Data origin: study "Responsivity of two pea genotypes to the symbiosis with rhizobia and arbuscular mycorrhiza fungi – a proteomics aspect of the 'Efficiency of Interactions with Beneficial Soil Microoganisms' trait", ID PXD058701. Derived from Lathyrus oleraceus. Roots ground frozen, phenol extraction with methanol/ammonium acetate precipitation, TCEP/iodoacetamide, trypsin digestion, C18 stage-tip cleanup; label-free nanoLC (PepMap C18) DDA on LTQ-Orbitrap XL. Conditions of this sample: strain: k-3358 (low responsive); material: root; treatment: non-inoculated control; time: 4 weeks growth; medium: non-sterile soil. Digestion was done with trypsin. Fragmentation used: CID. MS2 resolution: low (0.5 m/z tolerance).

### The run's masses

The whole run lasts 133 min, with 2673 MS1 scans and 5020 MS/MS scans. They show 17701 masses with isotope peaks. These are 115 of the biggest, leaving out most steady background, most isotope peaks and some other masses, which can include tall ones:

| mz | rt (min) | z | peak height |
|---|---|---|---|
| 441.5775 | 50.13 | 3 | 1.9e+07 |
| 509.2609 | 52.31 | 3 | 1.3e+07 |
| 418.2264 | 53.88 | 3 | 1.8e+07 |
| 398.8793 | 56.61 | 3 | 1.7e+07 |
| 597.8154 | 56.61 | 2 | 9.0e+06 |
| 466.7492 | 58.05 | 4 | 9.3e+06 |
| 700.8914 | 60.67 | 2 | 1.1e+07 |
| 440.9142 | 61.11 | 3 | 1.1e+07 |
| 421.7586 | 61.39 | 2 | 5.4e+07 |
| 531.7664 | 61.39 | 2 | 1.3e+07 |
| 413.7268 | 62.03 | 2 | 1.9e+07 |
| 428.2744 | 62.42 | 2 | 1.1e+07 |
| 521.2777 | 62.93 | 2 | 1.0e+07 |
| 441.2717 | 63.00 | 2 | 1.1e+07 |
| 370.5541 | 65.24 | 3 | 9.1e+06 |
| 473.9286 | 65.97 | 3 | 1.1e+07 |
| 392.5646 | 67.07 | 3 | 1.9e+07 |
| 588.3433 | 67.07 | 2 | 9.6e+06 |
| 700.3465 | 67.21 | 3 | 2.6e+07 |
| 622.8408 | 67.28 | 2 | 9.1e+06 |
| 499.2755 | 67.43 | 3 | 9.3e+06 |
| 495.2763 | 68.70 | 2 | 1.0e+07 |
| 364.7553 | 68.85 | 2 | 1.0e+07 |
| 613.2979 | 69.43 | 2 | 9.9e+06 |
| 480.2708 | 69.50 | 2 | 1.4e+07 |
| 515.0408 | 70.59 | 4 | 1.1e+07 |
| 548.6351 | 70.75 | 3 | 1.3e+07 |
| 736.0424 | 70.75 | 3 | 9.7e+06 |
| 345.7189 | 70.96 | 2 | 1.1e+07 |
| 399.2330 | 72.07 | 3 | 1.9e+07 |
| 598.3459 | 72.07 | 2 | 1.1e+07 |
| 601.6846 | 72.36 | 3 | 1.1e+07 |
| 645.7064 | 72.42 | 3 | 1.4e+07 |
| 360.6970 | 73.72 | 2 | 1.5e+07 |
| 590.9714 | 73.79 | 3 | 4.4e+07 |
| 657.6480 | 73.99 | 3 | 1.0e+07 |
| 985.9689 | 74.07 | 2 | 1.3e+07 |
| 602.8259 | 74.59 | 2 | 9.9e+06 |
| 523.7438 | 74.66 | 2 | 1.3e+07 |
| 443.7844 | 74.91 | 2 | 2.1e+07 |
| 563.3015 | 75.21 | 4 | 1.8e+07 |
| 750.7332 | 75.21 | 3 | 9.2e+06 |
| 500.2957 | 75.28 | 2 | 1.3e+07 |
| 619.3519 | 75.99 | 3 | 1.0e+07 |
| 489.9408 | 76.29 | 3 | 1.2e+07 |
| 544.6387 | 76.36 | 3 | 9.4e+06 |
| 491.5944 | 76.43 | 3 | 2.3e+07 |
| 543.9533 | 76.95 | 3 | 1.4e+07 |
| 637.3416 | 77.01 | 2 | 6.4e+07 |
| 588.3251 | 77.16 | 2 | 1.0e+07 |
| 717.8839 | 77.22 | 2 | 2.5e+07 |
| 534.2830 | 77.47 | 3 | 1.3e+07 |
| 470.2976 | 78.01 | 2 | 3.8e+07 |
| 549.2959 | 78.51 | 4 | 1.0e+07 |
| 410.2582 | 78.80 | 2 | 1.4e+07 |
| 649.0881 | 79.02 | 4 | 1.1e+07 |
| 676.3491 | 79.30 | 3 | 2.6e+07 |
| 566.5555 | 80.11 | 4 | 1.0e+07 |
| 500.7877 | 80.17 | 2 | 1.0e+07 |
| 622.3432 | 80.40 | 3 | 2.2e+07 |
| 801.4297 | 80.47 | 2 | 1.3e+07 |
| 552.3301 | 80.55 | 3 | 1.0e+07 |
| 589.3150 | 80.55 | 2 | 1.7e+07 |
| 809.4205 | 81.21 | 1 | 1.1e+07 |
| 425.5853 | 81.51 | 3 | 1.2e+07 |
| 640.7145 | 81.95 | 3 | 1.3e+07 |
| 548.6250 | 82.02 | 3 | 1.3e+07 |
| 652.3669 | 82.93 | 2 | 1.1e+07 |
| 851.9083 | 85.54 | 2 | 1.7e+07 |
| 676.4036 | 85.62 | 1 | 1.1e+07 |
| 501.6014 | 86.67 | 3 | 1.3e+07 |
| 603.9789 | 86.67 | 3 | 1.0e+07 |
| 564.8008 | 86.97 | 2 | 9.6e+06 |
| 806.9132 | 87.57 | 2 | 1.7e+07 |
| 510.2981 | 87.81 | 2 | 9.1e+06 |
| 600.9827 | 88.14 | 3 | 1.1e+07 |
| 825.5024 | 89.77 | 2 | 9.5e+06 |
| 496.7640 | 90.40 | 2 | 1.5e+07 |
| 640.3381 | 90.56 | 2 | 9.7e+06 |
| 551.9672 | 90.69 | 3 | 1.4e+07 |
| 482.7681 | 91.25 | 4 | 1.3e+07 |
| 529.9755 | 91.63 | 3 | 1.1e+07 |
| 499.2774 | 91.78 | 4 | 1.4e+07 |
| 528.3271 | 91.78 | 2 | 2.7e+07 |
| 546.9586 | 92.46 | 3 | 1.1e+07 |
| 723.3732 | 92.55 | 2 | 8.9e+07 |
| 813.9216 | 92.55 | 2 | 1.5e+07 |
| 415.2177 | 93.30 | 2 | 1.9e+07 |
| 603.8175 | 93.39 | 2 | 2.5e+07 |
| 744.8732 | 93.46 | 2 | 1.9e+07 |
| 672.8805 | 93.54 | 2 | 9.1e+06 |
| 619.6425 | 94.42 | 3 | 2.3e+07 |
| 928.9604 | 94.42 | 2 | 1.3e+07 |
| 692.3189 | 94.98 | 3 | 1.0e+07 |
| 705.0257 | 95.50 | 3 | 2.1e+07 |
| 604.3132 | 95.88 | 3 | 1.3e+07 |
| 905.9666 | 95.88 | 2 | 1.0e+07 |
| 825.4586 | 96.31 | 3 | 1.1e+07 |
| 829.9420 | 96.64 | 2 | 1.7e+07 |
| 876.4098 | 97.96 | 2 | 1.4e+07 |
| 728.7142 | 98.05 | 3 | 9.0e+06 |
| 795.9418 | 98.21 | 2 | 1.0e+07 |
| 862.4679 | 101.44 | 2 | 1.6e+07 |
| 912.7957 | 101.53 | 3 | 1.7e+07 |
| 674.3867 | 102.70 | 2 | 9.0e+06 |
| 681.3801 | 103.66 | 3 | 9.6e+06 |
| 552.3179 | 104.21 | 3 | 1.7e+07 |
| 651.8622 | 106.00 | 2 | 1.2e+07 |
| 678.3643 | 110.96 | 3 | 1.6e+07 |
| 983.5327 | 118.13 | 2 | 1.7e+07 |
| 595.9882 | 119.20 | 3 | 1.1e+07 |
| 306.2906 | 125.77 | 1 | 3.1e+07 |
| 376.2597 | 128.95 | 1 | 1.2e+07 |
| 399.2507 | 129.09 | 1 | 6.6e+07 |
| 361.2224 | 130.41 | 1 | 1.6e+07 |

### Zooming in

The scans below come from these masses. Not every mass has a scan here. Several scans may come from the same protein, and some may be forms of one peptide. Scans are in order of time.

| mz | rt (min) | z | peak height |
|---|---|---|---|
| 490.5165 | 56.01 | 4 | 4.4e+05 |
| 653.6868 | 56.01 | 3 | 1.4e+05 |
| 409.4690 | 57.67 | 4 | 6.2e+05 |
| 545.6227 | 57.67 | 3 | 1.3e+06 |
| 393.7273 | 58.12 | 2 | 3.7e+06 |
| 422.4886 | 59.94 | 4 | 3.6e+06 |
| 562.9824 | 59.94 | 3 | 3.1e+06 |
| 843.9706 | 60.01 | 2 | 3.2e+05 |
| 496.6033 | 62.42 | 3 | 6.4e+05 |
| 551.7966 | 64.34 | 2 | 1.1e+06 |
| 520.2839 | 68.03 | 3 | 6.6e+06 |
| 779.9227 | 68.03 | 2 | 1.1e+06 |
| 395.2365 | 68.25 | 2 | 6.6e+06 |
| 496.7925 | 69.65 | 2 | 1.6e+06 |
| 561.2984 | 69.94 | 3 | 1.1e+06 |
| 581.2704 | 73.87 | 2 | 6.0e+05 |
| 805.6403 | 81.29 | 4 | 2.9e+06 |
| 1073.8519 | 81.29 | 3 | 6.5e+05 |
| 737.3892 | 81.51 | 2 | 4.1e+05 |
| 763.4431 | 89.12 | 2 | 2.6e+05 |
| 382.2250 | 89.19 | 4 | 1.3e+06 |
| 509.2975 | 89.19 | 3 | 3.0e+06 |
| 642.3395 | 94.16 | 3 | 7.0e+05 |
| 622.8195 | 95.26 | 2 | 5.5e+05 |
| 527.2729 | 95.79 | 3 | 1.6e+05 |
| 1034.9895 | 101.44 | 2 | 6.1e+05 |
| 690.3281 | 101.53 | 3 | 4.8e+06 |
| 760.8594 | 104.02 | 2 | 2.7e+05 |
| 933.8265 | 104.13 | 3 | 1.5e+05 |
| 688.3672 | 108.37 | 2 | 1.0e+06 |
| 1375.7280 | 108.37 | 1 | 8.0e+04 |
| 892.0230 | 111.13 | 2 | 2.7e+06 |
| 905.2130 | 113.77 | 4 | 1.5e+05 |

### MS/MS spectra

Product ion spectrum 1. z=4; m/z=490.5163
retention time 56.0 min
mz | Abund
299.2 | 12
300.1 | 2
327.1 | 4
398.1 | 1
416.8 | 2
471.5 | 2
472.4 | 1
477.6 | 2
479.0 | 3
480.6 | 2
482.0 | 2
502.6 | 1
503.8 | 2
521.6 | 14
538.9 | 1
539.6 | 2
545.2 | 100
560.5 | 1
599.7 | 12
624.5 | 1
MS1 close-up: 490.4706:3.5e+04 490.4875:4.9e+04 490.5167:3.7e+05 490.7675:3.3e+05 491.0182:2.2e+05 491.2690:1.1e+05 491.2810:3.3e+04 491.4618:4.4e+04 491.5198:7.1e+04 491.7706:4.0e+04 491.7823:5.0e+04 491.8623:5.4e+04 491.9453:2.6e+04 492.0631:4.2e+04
Top candidate: YYAGAADKIHGEVLKPAR, very strong
Source protein: a variant or close relative of Aldehyde dehydrogenase 1 (KIW84_070386, A0A9D4VG67)
Fragment assignments: 299.2 a2 or b6^2+ | 327.1 b2 | 416.8 y11^3+ | 521.6 y15^3+ | 545.2 y16^3+ | 599.7 y17^3+

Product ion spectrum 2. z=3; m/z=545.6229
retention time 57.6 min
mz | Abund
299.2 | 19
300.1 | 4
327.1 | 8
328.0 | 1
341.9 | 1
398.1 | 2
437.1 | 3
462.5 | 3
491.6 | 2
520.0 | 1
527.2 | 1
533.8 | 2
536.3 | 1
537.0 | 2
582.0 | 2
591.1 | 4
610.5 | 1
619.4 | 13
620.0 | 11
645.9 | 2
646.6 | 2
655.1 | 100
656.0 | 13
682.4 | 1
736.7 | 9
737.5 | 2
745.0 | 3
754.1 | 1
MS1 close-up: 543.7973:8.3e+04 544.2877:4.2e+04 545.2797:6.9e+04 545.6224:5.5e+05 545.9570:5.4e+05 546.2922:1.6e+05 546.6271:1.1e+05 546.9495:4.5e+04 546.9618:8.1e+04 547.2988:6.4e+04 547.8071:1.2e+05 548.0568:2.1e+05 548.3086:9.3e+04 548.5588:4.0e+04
Top candidate: YYAGAADKIHGEVLK, very strong
Source protein: Aldehyde dehydrogenase 1 (KIW84_070386, A0A9D4VG67)
Fragment assignments: 299.2 a2 or b6^2+ | 327.1 b2 | 462.5 y8^2+ | 591.1 y11^2+ | 619.4 y12^2+ | 645.9 y13-H2O^2+ | 655.1 y13^2+ | 736.7 y14^2+ | 745.0 b14^2+

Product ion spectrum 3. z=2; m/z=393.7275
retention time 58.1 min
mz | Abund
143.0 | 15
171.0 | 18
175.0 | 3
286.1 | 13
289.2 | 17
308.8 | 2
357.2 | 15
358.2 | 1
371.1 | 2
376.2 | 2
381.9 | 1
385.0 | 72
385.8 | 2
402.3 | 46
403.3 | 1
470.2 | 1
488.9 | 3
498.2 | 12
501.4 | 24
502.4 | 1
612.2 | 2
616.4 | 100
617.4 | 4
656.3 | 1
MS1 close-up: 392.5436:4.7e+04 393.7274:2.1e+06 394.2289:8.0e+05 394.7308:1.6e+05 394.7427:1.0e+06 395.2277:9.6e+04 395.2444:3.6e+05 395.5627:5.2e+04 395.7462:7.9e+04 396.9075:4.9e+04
Top candidate: GLDVINR, very strong
Source protein: Peroxidase (KIW84_014619, A0A9D5BNX6)
Fragment assignments: 143.0 a2 | 171.0 b2 | 175.0 y1 | 286.1 b3 | 289.2 y2 | 308.8 y5^2+ | 357.2 a4 | 385.0 precursor-H2O^2+ | 402.3 y3 | 403.3 y3 M+1 | 498.2 b5 | 501.4 y4 | 502.4 y4 M+1 | 612.2 b6 | 616.4 y5 | 617.4 y5 M+1

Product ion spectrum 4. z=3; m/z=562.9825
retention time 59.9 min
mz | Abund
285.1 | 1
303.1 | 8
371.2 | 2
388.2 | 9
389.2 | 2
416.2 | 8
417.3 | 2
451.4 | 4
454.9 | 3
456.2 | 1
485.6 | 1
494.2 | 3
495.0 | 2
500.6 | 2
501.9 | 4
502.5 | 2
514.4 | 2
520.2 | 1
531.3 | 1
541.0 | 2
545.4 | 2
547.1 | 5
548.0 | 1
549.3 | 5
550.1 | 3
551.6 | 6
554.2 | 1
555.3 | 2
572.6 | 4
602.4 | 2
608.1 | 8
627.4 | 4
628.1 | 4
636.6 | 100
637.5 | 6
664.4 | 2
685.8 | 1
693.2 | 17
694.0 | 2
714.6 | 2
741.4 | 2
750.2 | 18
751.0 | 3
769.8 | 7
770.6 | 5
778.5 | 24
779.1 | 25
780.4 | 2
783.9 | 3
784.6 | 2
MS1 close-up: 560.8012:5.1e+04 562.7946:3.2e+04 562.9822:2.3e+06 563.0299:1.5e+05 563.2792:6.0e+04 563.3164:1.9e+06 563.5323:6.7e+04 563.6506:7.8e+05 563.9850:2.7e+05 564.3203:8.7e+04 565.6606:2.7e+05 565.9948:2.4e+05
Top candidate: MGNIGVLTGNKGEIRK, very strong
Source protein: Peroxidase (KIW84_014619, A0A9D5BNX6)
Fragment assignments: 303.1 y2 or b3 | 388.2 a4 | 451.4 y8^2+ | 501.9 y9^2+ | 555.3 b6-NH3 | 602.4 y5 | 608.1 y11^2+ | 636.6 y12^2+ or b13^2+ | 693.2 y13^2+ or b14^2+ | 750.2 y14^2+ | 778.5 y15^2+

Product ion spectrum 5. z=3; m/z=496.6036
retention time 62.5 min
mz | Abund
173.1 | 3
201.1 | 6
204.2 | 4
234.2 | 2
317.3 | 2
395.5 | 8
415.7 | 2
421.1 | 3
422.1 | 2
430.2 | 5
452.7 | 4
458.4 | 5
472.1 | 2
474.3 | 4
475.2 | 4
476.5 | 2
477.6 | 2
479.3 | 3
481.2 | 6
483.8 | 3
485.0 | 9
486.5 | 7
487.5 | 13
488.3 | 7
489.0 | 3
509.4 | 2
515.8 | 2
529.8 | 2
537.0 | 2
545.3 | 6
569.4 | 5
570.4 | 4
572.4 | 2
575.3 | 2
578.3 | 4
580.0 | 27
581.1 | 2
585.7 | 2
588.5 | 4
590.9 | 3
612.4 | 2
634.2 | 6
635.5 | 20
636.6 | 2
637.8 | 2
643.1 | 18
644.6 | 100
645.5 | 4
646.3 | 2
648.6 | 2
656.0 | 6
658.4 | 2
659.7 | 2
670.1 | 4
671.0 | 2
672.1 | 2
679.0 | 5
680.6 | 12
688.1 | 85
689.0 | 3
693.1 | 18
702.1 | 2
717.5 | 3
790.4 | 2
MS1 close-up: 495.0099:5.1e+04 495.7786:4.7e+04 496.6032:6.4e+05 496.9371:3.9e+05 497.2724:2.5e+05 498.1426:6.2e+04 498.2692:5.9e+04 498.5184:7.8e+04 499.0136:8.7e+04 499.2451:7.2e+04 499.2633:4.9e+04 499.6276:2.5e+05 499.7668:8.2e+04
Top candidate: ISEGAKEDIDIAVK, very strong
Source protein: Aldehyde dehydrogenase 1 (KIW84_070386, A0A9D4VG67)
Fragment assignments: 201.1 b2 | 545.3 y5 | 580.0 y11^2+ | 635.5 y12-H2O^2+ | 644.6 y12^2+ | 658.4 y6 | 688.1 y13^2+

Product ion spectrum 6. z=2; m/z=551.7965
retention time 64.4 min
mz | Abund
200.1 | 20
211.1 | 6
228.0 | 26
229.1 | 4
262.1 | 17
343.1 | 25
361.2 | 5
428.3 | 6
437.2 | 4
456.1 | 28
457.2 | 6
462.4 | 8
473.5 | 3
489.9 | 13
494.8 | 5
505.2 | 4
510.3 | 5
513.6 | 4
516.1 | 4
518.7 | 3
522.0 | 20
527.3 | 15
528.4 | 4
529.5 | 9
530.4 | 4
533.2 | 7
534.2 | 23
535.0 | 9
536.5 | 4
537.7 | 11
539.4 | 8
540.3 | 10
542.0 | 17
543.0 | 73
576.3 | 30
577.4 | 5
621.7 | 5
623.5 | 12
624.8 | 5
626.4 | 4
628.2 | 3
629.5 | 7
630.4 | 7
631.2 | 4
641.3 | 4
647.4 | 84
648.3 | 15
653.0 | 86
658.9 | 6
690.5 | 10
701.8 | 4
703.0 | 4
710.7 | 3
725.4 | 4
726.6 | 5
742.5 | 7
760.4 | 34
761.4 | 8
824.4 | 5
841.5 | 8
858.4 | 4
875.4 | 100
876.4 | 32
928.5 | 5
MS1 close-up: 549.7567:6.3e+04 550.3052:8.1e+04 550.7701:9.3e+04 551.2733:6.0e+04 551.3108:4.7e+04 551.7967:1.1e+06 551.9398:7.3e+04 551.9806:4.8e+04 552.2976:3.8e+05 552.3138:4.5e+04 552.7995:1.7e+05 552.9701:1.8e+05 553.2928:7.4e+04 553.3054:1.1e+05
Top candidate: NLDIANTVSR, very strong
Source protein: Aldehyde dehydrogenase 1 (KIW84_070386, A0A9D4VG67)
Fragment assignments: 200.1 a2 | 211.1 b2-NH3 | 228.0 b2 | 262.1 y2 | 343.1 b3 | 361.2 y3 | 428.3 a4 | 456.1 b4 | 457.2 b4 M+1 | 462.4 y4 | 494.8 y9^2+ | 527.3 b5 | 528.4 b5 M+1 | 543.0 precursor-H2O^2+ | 576.3 y5 | 577.4 y5 M+1 | 641.3 b6 | 647.4 y6 | 648.3 y6 M+1 | 725.4 b7-NH3 | 760.4 y7 | 761.4 y7 M+1 | 824.4 b8-NH3 | 841.5 b8 | 858.4 y8-NH3 | 875.4 y8 | 876.4 y8 M+1 | 928.5 b9

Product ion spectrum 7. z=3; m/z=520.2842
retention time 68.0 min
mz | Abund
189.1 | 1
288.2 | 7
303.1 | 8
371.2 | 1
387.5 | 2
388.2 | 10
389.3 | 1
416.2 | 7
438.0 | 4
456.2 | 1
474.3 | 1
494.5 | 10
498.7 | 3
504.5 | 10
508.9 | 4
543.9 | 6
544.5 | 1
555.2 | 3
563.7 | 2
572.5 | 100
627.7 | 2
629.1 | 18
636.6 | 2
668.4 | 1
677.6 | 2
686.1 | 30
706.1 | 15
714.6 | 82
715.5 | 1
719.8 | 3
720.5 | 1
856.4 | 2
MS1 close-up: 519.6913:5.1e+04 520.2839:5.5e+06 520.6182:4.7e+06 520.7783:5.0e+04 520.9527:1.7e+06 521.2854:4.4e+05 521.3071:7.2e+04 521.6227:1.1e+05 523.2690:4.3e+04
Against scan 4, the neutral mass is about 128.09 Da lighter. Shifted by that mass, divided by the ion's charge: scan 4's y5 to 474.3 (y4 here), y8^2+ to 387.5 (y7^2+ here), y9^2+ to 438.0 (y8^2+ here), y14^2+ to 686.1 (y13^2+ here), y15^2+ to 714.6 (y14^2+ here).
Top candidate: MGNIGVLTGNKGEIR, very strong
Source protein: Peroxidase (KIW84_014619, A0A9D5BNX6)
Fragment assignments: 189.1 b2 | 288.2 y2 | 303.1 b3 | 387.5 y7^2+ | 388.2 a4 | 416.2 b4 | 438.0 y8^2+ | 474.3 y4 | 494.5 y9^2+ | 555.2 b6-NH3 | 572.5 y11^2+ | 629.1 y12^2+ | 636.6 b13^2+ | 686.1 y13^2+ | 706.1 y14-NH3^2+ | 714.6 y14^2+

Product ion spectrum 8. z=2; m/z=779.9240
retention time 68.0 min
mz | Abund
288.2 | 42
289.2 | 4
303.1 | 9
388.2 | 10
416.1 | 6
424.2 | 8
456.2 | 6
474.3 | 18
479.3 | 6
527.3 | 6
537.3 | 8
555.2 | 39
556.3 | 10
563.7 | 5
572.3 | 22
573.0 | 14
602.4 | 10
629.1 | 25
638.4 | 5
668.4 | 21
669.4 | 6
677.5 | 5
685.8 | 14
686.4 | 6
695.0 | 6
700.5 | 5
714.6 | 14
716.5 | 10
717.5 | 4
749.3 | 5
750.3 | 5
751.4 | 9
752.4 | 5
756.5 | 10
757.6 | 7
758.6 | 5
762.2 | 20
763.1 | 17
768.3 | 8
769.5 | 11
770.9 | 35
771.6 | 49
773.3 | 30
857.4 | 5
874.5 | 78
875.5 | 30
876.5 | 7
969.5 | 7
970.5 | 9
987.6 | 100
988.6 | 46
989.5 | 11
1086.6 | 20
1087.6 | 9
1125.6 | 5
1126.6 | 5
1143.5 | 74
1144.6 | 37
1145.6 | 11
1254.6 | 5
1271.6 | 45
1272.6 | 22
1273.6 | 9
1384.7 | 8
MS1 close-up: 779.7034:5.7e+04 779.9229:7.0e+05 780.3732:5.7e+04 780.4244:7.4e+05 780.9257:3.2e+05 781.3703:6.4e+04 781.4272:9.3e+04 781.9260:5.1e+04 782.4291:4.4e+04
The same neutral mass as scan 7, at another charge and at about the same time. Recurring here: scan 7's b3, b4, y2, y4, y12^2+, y13^2+ and y14^2+.
Top candidate: MGNIGVLTGNKGEIR, very strong
Source protein: Peroxidase (KIW84_014619, A0A9D5BNX6)
Fragment assignments: 288.2 y2 | 303.1 b3 | 388.2 a4 | 416.1 b4 | 456.2 b5-NH3 | 474.3 y4 | 555.2 b6-NH3 | 556.3 b6-NH3 M+1 | 572.3 b6 | 602.4 y5 | 629.1 y12^2+ | 668.4 b7-NH3 | 669.4 b7-NH3 M+1 | 685.8 y13^2+ | 714.6 y14^2+ | 716.5 y6 | 717.5 y6 M+1 | 756.5 y7-NH3 | 769.5 b8-NH3 | 770.9 precursor-H2O^2+ | 773.3 y7 | 857.4 y8-NH3 | 874.5 y8 | 875.5 y8 M+1 | 969.5 y9-H2O | 970.5 y9-NH3 | 987.6 y9 | 988.6 y9 M+1 | 1086.6 y10 | 1087.6 y10 M+1 | 1126.6 y11-NH3 | 1143.5 y11 | 1144.6 y11 M+1 | 1254.6 b13-NH3 | 1271.6 b13 | 1272.6 b13 M+1 | 1384.7 b14

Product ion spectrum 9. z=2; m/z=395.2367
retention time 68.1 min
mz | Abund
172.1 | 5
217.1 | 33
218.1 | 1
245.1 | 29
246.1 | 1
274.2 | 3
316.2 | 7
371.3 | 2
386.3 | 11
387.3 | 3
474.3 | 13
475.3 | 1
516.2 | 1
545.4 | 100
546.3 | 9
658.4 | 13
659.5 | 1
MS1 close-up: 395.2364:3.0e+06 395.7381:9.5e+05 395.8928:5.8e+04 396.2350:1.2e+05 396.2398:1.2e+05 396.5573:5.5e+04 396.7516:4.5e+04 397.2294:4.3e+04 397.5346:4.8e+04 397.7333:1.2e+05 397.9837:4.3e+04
Top candidate: MLASLVR, very strong
Source protein: Peroxidase (KIW84_014619, A0A9D5BNX6)
Fragment assignments: 217.1 a2 | 245.1 b2 | 274.2 y2 | 316.2 b3 | 386.3 precursor-H2O^2+ | 474.3 y4 | 475.3 y4 M+1 | 516.2 b5 | 545.4 y5 | 546.3 y5 M+1 | 658.4 y6 | 659.5 y6 M+1

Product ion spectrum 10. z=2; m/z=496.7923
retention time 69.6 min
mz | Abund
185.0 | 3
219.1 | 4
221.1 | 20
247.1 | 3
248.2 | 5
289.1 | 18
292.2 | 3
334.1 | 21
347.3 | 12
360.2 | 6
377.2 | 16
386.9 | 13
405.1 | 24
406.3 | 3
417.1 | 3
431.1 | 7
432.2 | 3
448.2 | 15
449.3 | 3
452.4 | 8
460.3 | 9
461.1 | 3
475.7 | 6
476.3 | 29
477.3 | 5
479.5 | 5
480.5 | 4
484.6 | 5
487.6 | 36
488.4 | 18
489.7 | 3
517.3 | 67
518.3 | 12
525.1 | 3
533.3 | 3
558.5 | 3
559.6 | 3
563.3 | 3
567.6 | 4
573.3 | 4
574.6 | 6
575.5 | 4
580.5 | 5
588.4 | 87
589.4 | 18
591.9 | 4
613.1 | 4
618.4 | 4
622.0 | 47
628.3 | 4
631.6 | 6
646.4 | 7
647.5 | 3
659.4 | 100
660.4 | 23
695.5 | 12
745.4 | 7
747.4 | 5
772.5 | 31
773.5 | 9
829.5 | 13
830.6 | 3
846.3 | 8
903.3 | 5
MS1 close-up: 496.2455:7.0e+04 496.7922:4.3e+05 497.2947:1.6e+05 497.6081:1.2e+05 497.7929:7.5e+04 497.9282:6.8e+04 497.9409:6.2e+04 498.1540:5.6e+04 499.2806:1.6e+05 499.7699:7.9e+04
Top candidate: YGLAAGIVTK, very strong
Source protein: Aldehyde dehydrogenase 1 (KIW84_070386, A0A9D4VG67)
Fragment assignments: 221.1 b2 | 248.2 y2 | 334.1 b3 | 347.3 y3 | 377.2 a4 | 386.9 y8^2+ | 405.1 b4 | 406.3 b4 M+1 | 448.2 a5 | 460.3 y4 | 476.3 b5 | 477.3 b5 M+1 | 487.6 precursor-H2O^2+ | 517.3 y5 | 518.3 y5 M+1 | 533.3 b6 | 588.4 y6 | 589.4 y6 M+1 | 618.4 a7 | 628.3 b7-H2O | 646.4 b7 | 647.5 b7 M+1 | 659.4 y7 | 660.4 y7 M+1 | 745.4 b8 | 772.5 y8 | 773.5 y8 M+1 | 829.5 y9 | 830.6 y9 M+1

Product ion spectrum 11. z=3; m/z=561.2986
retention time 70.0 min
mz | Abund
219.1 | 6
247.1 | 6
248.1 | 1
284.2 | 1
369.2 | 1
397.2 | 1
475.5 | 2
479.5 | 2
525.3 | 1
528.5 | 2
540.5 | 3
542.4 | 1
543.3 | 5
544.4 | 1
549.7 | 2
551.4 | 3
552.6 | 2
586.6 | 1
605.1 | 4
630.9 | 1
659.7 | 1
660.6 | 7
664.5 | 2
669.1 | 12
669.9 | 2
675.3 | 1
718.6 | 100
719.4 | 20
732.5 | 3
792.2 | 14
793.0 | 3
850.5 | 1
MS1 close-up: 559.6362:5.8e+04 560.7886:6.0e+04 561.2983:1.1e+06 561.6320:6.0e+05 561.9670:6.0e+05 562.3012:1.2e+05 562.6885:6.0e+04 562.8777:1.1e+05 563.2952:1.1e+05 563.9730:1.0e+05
Top candidate: VFVQEGIYDQVEKK, strong
Source protein: Aldehyde dehydrogenase 1 (KIW84_070386, A0A9D4VG67)
Fragment assignments: 219.1 a2 | 247.1 b2 | 479.5 y12^3+ | 528.5 y13^3+ | 540.5 y9^2+ | 605.1 y10^2+ | 669.1 y11^2+ | 718.6 y12^2+ | 792.2 y13^2+

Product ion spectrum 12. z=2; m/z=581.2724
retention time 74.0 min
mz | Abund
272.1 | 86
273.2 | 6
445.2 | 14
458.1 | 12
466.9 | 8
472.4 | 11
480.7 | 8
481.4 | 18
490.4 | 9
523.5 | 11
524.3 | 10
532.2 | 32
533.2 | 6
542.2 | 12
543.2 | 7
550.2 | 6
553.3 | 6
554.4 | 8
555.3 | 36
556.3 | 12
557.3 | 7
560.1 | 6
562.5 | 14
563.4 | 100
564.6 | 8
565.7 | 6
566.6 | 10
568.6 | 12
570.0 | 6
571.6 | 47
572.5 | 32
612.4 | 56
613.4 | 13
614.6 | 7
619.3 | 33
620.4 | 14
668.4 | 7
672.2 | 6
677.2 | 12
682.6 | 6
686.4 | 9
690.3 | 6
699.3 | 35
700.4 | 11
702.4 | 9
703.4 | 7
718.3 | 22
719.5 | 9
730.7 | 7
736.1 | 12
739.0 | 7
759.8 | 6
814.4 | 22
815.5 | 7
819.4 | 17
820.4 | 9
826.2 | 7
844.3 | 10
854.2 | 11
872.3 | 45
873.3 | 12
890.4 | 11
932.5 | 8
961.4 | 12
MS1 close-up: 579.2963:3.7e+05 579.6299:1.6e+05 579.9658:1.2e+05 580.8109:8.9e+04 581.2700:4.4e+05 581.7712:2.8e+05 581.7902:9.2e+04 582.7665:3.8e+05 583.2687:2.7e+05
Top candidate: EAFDSGPWPR, very strong
Source protein: Aldehyde dehydrogenase 1 (KIW84_070386, A0A9D4VG67)
Fragment assignments: 272.1 y2 | 445.2 b4-H2O | 458.1 y3 | 481.4 y8^2+ | 532.2 b5-H2O | 550.2 b5 | 555.3 y4 | 556.3 y4 M+1 | 612.4 y5 | 613.4 y5 M+1 | 699.3 y6 | 700.4 y6 M+1 | 814.4 y7 | 815.5 y7 M+1 | 872.3 b8-H2O | 873.3 b8-H2O M+1 | 890.4 b8 | 961.4 y8

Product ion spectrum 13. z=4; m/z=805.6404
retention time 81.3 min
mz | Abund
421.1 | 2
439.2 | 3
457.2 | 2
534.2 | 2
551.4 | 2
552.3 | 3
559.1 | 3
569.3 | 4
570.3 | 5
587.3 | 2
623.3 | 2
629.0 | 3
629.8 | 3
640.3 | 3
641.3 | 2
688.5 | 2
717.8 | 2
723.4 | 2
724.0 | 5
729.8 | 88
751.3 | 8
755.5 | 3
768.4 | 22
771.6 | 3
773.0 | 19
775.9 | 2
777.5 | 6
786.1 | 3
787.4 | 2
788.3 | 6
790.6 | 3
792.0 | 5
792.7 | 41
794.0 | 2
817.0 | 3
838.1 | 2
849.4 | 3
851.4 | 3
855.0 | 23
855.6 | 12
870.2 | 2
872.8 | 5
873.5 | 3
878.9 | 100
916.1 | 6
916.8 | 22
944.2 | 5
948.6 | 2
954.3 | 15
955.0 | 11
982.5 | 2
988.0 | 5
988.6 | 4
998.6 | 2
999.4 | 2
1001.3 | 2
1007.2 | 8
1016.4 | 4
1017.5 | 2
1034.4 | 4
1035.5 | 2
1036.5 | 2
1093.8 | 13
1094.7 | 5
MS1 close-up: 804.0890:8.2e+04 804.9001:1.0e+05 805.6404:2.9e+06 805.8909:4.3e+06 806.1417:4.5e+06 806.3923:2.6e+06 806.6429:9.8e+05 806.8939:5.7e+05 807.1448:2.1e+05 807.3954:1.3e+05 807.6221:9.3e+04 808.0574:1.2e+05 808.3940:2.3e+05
Top candidate: GGSGTNLANFDPTTPDRFDKNYYSNLQVK, very strong
Source protein: Peroxidase (KIW84_014619, A0A9D5BNX6)
Fragment assignments: 570.3 b7-NH3 | 587.3 b7 | 640.3 b8-H2O | 729.8 y18^3+ | 773.0 b16^2+ | 855.0 y21^3+ | 878.9 y22^3+ | 954.3 y24^3+ | 1016.4 b11-H2O | 1034.4 b11 | 1035.5 b11 M+1 | 1093.8 y18^2+

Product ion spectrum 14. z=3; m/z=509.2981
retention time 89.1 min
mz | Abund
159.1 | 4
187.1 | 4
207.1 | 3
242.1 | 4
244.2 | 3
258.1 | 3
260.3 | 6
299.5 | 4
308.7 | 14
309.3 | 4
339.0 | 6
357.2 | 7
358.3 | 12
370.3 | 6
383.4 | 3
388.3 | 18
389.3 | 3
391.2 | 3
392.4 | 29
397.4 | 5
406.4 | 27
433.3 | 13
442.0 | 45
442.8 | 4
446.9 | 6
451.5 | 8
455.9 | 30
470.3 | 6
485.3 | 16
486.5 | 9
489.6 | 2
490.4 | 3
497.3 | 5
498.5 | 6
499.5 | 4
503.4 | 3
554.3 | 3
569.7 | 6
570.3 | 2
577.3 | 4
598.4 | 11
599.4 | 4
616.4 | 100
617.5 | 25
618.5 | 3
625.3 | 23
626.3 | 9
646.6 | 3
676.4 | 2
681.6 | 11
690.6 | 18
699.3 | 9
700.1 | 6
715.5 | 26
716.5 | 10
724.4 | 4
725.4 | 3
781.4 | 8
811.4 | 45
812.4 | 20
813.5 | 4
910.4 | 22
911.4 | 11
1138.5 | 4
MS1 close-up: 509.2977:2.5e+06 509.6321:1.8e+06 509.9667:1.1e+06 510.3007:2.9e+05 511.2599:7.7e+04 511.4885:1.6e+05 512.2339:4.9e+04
Top candidate: SFKYVWVLDKLK, very strong
Source protein: Uncharacterized protein (KIW84_064258, A0A9D4WB68)
Fragment assignments: 159.1 imm W | 207.1 a2 | 242.1 y2-H2O | 260.3 y2 | 308.7 y5^2+ | 358.3 y6^2+ | 370.3 y3-H2O | 388.3 y3 | 389.3 y3 M+1 | 406.4 b6^2+ | 451.5 y7^2+ | 455.9 b7^2+ | 485.3 y4-H2O | 598.4 y5-H2O | 616.4 y5 | 617.5 y5 M+1 | 625.3 b5 | 626.3 b5 M+1 | 646.6 y10^2+ | 681.6 b11-H2O^2+ | 690.6 b11^2+ | 715.5 y6 | 716.5 y6 M+1 | 811.4 b6 | 812.4 b6 M+1 | 910.4 b7 | 911.4 b7 M+1 | 1138.5 b9

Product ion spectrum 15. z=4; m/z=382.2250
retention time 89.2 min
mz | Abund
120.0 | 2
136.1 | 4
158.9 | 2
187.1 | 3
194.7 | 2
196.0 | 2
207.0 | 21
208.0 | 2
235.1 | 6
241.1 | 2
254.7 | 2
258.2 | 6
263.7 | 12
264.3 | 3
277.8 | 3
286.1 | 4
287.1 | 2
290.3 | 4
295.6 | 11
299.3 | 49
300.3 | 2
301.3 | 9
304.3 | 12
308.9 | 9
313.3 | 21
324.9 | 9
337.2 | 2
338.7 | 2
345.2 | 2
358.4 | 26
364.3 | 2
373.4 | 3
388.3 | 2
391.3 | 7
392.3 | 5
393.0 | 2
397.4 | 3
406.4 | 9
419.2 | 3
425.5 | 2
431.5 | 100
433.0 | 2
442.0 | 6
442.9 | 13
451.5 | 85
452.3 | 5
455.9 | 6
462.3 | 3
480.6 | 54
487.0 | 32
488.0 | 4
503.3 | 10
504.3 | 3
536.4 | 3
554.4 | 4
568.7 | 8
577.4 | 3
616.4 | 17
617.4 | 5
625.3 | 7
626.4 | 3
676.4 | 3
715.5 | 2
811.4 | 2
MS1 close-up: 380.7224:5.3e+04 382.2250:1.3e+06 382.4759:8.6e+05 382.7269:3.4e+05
The same neutral mass as scan 14, in a different charge state and at about the same time. Shared peaks include that scan's b6^2+, b7^2+, y3, y5, y5^2+, y6, y6^2+ and y7^2+.
Top candidate: SFKYVWVLDKLK, very strong
Source protein: Uncharacterized protein (KIW84_064258, A0A9D4WB68)
Fragment assignments: 136.1 imm Y | 207.0 a2 | 235.1 b2 | 263.7 b4^2+ | 301.3 y7^3+ | 308.9 y5^2+ | 313.3 b5^2+ | 358.4 y6^2+ | 388.3 y3 | 406.4 b6^2+ | 431.5 y10^3+ | 451.5 y7^2+ | 455.9 b7^2+ | 480.6 y11^3+ | 503.3 y4 | 504.3 y4 M+1 | 616.4 y5 | 617.4 y5 M+1 | 625.3 b5 | 626.4 b5 M+1 | 715.5 y6 | 811.4 b6

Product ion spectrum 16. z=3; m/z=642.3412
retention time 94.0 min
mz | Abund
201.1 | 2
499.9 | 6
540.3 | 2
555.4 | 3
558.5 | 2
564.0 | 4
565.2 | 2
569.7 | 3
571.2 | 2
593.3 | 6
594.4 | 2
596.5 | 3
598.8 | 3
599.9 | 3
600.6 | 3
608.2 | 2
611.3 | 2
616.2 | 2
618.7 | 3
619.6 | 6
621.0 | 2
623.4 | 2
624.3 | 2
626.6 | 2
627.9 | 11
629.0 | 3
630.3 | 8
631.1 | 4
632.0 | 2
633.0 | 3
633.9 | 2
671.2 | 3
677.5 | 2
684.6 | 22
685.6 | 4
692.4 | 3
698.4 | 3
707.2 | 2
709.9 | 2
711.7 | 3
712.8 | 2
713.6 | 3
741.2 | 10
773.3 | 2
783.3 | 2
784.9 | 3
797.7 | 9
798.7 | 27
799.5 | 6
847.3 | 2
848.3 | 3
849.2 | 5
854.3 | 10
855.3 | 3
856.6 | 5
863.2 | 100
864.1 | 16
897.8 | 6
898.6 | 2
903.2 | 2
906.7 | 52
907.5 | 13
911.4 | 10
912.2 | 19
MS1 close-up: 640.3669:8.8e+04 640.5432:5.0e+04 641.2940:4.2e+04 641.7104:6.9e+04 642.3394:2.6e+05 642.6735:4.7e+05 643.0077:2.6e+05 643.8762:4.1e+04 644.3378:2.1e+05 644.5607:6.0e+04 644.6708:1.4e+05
Top candidate: LSEDLLQQSNFDIFKK, very strong
Source protein: Beta-amylase (KIW84_075298, A0A9D4VUK1)
Fragment assignments: 201.1 b2 | 499.9 y8^2+ | 540.3 b5-H2O | 564.0 y9^2+ | 627.9 y10^2+ | 684.6 y11^2+ | 741.2 y12^2+ | 797.7 y6 | 798.7 y13^2+ | 854.3 y14-H2O^2+ | 863.2 y14^2+ | 906.7 y15^2+ | 911.4 y7

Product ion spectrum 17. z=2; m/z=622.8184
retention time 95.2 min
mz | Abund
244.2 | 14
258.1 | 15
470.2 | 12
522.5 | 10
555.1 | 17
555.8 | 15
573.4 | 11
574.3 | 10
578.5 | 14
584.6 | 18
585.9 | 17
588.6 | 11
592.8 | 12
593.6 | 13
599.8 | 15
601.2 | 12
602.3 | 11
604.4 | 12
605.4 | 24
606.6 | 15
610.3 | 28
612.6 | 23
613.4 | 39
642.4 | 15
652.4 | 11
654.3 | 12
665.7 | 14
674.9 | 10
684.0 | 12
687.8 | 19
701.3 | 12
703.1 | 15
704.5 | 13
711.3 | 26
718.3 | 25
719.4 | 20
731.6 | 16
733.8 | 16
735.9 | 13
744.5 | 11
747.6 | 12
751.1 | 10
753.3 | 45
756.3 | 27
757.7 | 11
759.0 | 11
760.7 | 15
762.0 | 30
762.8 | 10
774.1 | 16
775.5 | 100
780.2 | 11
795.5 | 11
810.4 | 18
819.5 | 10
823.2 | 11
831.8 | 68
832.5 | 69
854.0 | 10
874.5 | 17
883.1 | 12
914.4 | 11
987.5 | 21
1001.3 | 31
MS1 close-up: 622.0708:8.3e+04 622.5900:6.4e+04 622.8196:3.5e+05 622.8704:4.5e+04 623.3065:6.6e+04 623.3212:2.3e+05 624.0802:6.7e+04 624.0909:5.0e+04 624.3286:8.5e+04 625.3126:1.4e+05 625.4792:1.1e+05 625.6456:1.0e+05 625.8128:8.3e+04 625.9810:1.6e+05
Top candidate: AWIVGDPFDPK, very strong
Source protein: Aldehyde dehydrogenase 1 (KIW84_070386, A0A9D4VG67)
Fragment assignments: 244.2 y2 | 258.1 b2 | 470.2 b4 | 613.4 precursor-H2O^2+ | 642.4 b6 | 718.3 y6 | 775.5 y7 | 874.5 y8 | 987.5 y9 | 1001.3 b9

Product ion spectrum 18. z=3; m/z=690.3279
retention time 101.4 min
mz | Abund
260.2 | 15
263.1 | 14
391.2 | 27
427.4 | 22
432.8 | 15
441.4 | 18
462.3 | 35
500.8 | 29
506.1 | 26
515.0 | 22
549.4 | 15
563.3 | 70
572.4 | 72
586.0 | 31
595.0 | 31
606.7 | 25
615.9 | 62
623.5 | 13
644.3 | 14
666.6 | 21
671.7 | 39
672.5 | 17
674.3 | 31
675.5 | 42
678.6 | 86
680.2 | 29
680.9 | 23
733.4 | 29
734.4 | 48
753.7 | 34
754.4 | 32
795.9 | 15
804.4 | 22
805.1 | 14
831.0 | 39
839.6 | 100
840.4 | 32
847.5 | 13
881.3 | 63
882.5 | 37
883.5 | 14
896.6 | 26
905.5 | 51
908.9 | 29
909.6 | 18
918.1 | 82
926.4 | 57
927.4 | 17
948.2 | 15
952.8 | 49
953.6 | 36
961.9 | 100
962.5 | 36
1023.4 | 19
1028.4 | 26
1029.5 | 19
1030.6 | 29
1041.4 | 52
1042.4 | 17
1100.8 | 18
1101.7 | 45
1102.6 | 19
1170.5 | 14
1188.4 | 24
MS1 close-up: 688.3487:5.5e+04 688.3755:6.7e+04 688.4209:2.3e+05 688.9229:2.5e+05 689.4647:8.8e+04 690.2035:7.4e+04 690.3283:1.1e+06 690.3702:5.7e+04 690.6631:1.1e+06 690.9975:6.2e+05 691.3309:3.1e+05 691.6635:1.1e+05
Top candidate: FSADKNAFFDSFETAMIK, very strong
Source protein: Peroxidase (KIW84_014619, A0A9D5BNX6)
Fragment assignments: 260.2 y2 | 391.2 y3 | 441.4 b8^2+ | 462.3 y4 | 515.0 b9^2+ | 549.4 b5 | 563.3 y5 | 572.4 b10^2+ | 595.0 y10^2+ | 615.9 b11^2+ | 734.4 b7 | 753.7 b13^2+ | 804.4 b14^2+ | 839.6 y7 | 840.4 y7 M+1 | 881.3 b8 | 896.6 b16-H2O^2+ | 905.5 b16^2+ | 918.1 y16^2+ | 926.4 y8 | 927.4 y8 M+1 | 961.9 b17^2+ or y17^2+ | 1028.4 b9 | 1029.5 b9 M+1 | 1041.4 y9 | 1042.4 y9 M+1 | 1188.4 y10

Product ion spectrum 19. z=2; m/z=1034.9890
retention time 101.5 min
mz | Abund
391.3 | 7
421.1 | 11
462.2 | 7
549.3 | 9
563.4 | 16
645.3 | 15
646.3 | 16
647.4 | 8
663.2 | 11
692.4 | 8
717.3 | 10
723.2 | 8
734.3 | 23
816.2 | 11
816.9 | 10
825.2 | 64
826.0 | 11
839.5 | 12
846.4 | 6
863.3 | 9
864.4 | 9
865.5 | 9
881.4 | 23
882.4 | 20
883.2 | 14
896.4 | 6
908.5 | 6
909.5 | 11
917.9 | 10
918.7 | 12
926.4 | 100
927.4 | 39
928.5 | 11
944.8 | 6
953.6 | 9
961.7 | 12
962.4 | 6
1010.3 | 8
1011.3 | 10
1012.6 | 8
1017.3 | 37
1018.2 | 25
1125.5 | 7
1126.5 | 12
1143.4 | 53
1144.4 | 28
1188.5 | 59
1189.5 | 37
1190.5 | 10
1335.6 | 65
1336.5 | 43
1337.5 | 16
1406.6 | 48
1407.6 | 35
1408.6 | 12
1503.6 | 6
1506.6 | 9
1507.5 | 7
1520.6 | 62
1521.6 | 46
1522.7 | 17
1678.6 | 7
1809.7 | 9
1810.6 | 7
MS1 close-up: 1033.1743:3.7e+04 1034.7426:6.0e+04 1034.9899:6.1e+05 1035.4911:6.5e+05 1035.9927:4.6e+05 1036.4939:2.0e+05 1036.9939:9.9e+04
The same neutral mass as scan 18, in a different charge state and at about the same time. Recurring here: scan 18's b7, b8, y3, y4, y5, y8, y10 and y16^2+.
Top candidate: FSADKNAFFDSFETAMIK, very strong
Source protein: Peroxidase (KIW84_014619, A0A9D5BNX6)
Fragment assignments: 391.3 y3 | 421.1 b4 | 462.2 y4 | 549.3 b5 | 563.4 y5 | 645.3 b6-H2O | 646.3 b6-NH3 | 647.4 b6-NH3 M+1 | 663.2 b6 | 692.4 y6 | 717.3 b7-NH3 | 734.3 b7 | 825.2 y14^2+ | 863.3 b8-H2O | 864.4 b8-NH3 | 881.4 b8 | 896.4 b16-H2O^2+ | 908.5 y8-H2O | 917.9 y16^2+ | 926.4 y8 | 927.4 y8 M+1 | 962.4 b17^2+ | 1010.3 b9-H2O | 1125.5 b10-H2O | 1126.5 b10-NH3 | 1143.4 b10 | 1144.4 b10 M+1 | 1188.5 y10 | 1189.5 y10 M+1 | 1335.6 y11 | 1336.5 y11 M+1 | 1406.6 y12 | 1407.6 y12 M+1 | 1503.6 y13-NH3 | 1506.6 b13 | 1507.5 b13 M+1 | 1520.6 y13 | 1521.6 y13 M+1 | 1678.6 b15 | 1809.7 b16 | 1810.6 b16 M+1

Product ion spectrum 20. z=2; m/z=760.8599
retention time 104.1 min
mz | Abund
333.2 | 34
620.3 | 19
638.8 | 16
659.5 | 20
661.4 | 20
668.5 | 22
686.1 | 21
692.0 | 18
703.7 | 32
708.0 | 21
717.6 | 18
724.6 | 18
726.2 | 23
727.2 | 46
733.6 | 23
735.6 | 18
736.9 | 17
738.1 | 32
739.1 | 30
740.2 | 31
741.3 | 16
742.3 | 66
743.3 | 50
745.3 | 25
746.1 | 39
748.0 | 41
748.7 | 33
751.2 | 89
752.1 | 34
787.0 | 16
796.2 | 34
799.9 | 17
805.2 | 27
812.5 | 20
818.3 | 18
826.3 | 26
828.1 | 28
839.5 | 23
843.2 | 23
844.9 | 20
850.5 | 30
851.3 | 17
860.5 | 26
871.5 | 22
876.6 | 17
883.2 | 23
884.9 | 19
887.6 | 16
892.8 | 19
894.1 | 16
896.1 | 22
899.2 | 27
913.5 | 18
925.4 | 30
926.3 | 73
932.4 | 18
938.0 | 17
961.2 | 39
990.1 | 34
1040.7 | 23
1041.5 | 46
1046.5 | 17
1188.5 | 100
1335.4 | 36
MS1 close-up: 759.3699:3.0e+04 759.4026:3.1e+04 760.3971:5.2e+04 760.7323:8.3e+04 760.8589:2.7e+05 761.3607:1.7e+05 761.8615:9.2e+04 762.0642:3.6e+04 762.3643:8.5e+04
Compared with scan 18, this peptide measures about 548.26 Da lighter. Recurring here: scan 18's y7, y8, y9 and y10. Shifted by that mass: scan 18's b8 to 333.2 (b3 here).
Top candidate: NAFFDSFETAMIK, very strong
Source protein: Peroxidase (KIW84_014619, A0A9D5BNX6)
Fragment assignments: 333.2 b3 | 668.5 y11^2+ | 703.7 y12^2+ | 839.5 y7 | 926.3 y8 | 1041.5 y9 | 1188.5 y10 | 1335.4 y11

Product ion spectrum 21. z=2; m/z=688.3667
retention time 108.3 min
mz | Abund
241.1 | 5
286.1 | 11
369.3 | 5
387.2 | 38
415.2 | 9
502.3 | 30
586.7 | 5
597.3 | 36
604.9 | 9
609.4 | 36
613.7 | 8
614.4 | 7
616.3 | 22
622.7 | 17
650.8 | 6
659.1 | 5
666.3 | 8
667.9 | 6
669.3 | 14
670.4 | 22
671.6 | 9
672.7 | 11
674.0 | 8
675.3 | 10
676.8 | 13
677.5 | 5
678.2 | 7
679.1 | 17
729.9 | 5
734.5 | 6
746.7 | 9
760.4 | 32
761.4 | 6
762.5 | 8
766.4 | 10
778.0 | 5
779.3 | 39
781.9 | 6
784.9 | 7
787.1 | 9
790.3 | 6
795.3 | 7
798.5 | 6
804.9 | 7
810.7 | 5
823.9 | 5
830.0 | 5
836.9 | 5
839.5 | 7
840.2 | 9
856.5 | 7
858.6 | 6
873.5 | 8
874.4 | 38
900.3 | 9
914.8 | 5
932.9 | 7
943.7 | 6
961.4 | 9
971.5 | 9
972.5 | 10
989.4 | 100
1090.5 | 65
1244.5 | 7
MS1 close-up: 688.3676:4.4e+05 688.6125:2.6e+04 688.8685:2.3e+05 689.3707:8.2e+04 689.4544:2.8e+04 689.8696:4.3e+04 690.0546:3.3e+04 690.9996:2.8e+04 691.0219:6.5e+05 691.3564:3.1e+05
Top candidate: SVVTPIYNSPWL, very strong
Source protein: Aldehyde dehydrogenase 1 (KIW84_070386, A0A9D4VG67)
Fragment assignments: 286.1 b3 | 387.2 b4 | 415.2 y3 | 502.3 y4 | 597.3 b6 | 616.3 y5 | 679.1 precursor-H2O^2+ | 760.4 b7 | 779.3 y6 | 856.5 b8-H2O | 874.4 b8 | 961.4 b9 | 971.5 y8-H2O | 972.5 y8-NH3 | 989.4 y8 | 1090.5 y9 | 1244.5 b11

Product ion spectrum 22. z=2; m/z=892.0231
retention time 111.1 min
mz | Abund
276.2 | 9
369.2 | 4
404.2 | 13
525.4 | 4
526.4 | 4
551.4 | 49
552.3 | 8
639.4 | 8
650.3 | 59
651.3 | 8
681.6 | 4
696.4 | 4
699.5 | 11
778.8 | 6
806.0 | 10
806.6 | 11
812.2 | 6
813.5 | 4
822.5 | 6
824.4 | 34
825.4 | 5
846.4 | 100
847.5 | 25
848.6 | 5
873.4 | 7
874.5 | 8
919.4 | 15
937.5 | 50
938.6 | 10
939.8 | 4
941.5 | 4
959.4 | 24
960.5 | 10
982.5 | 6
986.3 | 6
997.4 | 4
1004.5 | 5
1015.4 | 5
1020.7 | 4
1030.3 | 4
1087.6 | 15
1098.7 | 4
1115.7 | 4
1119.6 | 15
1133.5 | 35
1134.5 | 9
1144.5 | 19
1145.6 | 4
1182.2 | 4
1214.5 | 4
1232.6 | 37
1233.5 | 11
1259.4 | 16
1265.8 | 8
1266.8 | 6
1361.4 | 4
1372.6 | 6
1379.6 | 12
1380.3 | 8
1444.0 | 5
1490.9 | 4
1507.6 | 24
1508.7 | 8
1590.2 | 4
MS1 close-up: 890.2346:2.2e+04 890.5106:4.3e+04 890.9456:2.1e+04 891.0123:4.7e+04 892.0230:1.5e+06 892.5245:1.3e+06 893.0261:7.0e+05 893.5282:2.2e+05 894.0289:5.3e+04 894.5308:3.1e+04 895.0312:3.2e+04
Top candidate: unknown

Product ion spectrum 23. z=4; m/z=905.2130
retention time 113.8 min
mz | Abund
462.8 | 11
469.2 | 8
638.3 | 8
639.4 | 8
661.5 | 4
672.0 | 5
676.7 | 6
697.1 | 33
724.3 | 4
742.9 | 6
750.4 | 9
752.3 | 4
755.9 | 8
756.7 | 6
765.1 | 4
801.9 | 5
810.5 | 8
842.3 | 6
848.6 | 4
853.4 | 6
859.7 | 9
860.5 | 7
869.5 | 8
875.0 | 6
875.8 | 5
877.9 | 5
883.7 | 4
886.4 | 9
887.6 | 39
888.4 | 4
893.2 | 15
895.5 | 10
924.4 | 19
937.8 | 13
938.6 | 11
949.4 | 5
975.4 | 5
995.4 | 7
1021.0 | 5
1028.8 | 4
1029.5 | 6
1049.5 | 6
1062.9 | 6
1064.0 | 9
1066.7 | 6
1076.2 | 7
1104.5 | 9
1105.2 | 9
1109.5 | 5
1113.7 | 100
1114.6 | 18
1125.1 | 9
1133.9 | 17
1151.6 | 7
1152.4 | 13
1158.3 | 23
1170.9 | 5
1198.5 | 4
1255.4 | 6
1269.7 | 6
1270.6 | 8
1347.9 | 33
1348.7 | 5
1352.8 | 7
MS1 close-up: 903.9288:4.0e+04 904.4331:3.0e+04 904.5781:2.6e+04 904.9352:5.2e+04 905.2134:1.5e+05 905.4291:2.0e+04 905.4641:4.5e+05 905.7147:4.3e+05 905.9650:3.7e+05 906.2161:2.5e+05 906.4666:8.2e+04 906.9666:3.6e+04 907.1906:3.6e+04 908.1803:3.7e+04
Top candidate: SSGQFHAYTLMEPIGVVGHITPWNAPSSIFFVK, strong
Source protein: Aldehyde dehydrogenase 1 (KIW84_070386, A0A9D4VG67)
Fragment assignments: 462.8 y8^2+ | 697.1 y12^2+ | 859.7 b16^2+ | 924.4 y8 | 937.8 b18^2+ | 1028.8 y19^2+ | 1104.5 b21-H2O^2+ | 1109.5 y10 | 1113.7 b21^2+ | 1133.9 y21^2+ | 1158.3 b32^3+ | 1347.9 b25^2+ | 1352.8 b12

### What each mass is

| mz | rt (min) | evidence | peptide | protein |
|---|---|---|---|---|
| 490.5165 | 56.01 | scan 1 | YYAGAADKIHGEVLKPAR | a variant or close relative of Aldehyde dehydrogenase 1 (A0A9D4VG67) |
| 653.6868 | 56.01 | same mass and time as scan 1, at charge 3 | YYAGAADKIHGEVLKPAR | a variant or close relative of Aldehyde dehydrogenase 1 (A0A9D4VG67) |
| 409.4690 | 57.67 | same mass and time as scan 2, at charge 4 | YYAGAADKIHGEVLK | Aldehyde dehydrogenase 1 (A0A9D4VG67) |
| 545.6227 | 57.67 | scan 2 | YYAGAADKIHGEVLK | Aldehyde dehydrogenase 1 (A0A9D4VG67) |
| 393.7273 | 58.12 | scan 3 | GLDVINR | Peroxidase (A0A9D5BNX6) |
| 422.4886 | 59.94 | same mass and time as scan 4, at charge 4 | MGNIGVLTGNKGEIRK | Peroxidase (A0A9D5BNX6) |
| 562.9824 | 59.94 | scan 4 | MGNIGVLTGNKGEIRK | Peroxidase (A0A9D5BNX6) |
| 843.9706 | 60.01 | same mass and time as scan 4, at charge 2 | MGNIGVLTGNKGEIRK | Peroxidase (A0A9D5BNX6) |
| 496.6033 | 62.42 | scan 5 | ISEGAKEDIDIAVK | Aldehyde dehydrogenase 1 (A0A9D4VG67) |
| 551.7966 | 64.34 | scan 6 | NLDIANTVSR | Aldehyde dehydrogenase 1 (A0A9D4VG67) |
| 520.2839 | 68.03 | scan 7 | MGNIGVLTGNKGEIR | Peroxidase (A0A9D5BNX6) |
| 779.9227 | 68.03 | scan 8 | MGNIGVLTGNKGEIR | Peroxidase (A0A9D5BNX6) |
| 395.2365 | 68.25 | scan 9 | MLASLVR | Peroxidase (A0A9D5BNX6) |
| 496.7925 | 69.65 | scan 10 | YGLAAGIVTK | Aldehyde dehydrogenase 1 (A0A9D4VG67) |
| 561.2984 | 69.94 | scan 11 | VFVQEGIYDQVEKK | Aldehyde dehydrogenase 1 (A0A9D4VG67) |
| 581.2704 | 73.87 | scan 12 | EAFDSGPWPR | Aldehyde dehydrogenase 1 (A0A9D4VG67) |
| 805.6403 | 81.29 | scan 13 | GGSGTNLANFDPTTPDRFDKNYYSNLQVK | Peroxidase (A0A9D5BNX6) |
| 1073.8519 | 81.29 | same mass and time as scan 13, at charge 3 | GGSGTNLANFDPTTPDRFDKNYYSNLQVK | Peroxidase (A0A9D5BNX6) |
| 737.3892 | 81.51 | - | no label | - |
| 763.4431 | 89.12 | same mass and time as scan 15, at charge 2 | SFKYVWVLDKLK | Uncharacterized protein (A0A9D4WB68) |
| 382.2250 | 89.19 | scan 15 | SFKYVWVLDKLK | Uncharacterized protein (A0A9D4WB68) |
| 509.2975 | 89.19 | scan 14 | SFKYVWVLDKLK | Uncharacterized protein (A0A9D4WB68) |
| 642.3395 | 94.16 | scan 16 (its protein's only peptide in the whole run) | LSEDLLQQSNFDIFKK | Beta-amylase (A0A9D4VUK1) (rests on one peptide) |
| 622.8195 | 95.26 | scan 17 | AWIVGDPFDPK | Aldehyde dehydrogenase 1 (A0A9D4VG67) |
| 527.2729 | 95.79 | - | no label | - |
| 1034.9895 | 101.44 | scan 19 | FSADKNAFFDSFETAMIK | Peroxidase (A0A9D5BNX6) |
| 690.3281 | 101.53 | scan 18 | FSADKNAFFDSFETAMIK | Peroxidase (A0A9D5BNX6) |
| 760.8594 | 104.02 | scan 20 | NAFFDSFETAMIK | Peroxidase (A0A9D5BNX6) |
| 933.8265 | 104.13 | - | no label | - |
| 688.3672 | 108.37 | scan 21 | SVVTPIYNSPWL | Aldehyde dehydrogenase 1 (A0A9D4VG67) |
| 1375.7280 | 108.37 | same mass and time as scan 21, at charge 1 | SVVTPIYNSPWL | Aldehyde dehydrogenase 1 (A0A9D4VG67) |
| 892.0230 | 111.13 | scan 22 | no label | - |
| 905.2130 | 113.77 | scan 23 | SSGQFHAYTLMEPIGVVGHITPWNAPSSIFFVK | Aldehyde dehydrogenase 1 (A0A9D4VG67) |

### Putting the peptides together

- Scans 1, 2, 5, 6, 10, 11, 12, 17, 21 and 23: 10 peptides of Aldehyde dehydrogenase 1 (KIW84_070386, A0A9D4VG67) or of its close relatives.
- Scans 3, 4, 7, 8, 9, 13, 18, 19 and 20: 7 peptides of Peroxidase (KIW84_014619, A0A9D5BNX6). These scans cover residues 68-74, 112-118, 247-275 and 300-333 of its 359 residues.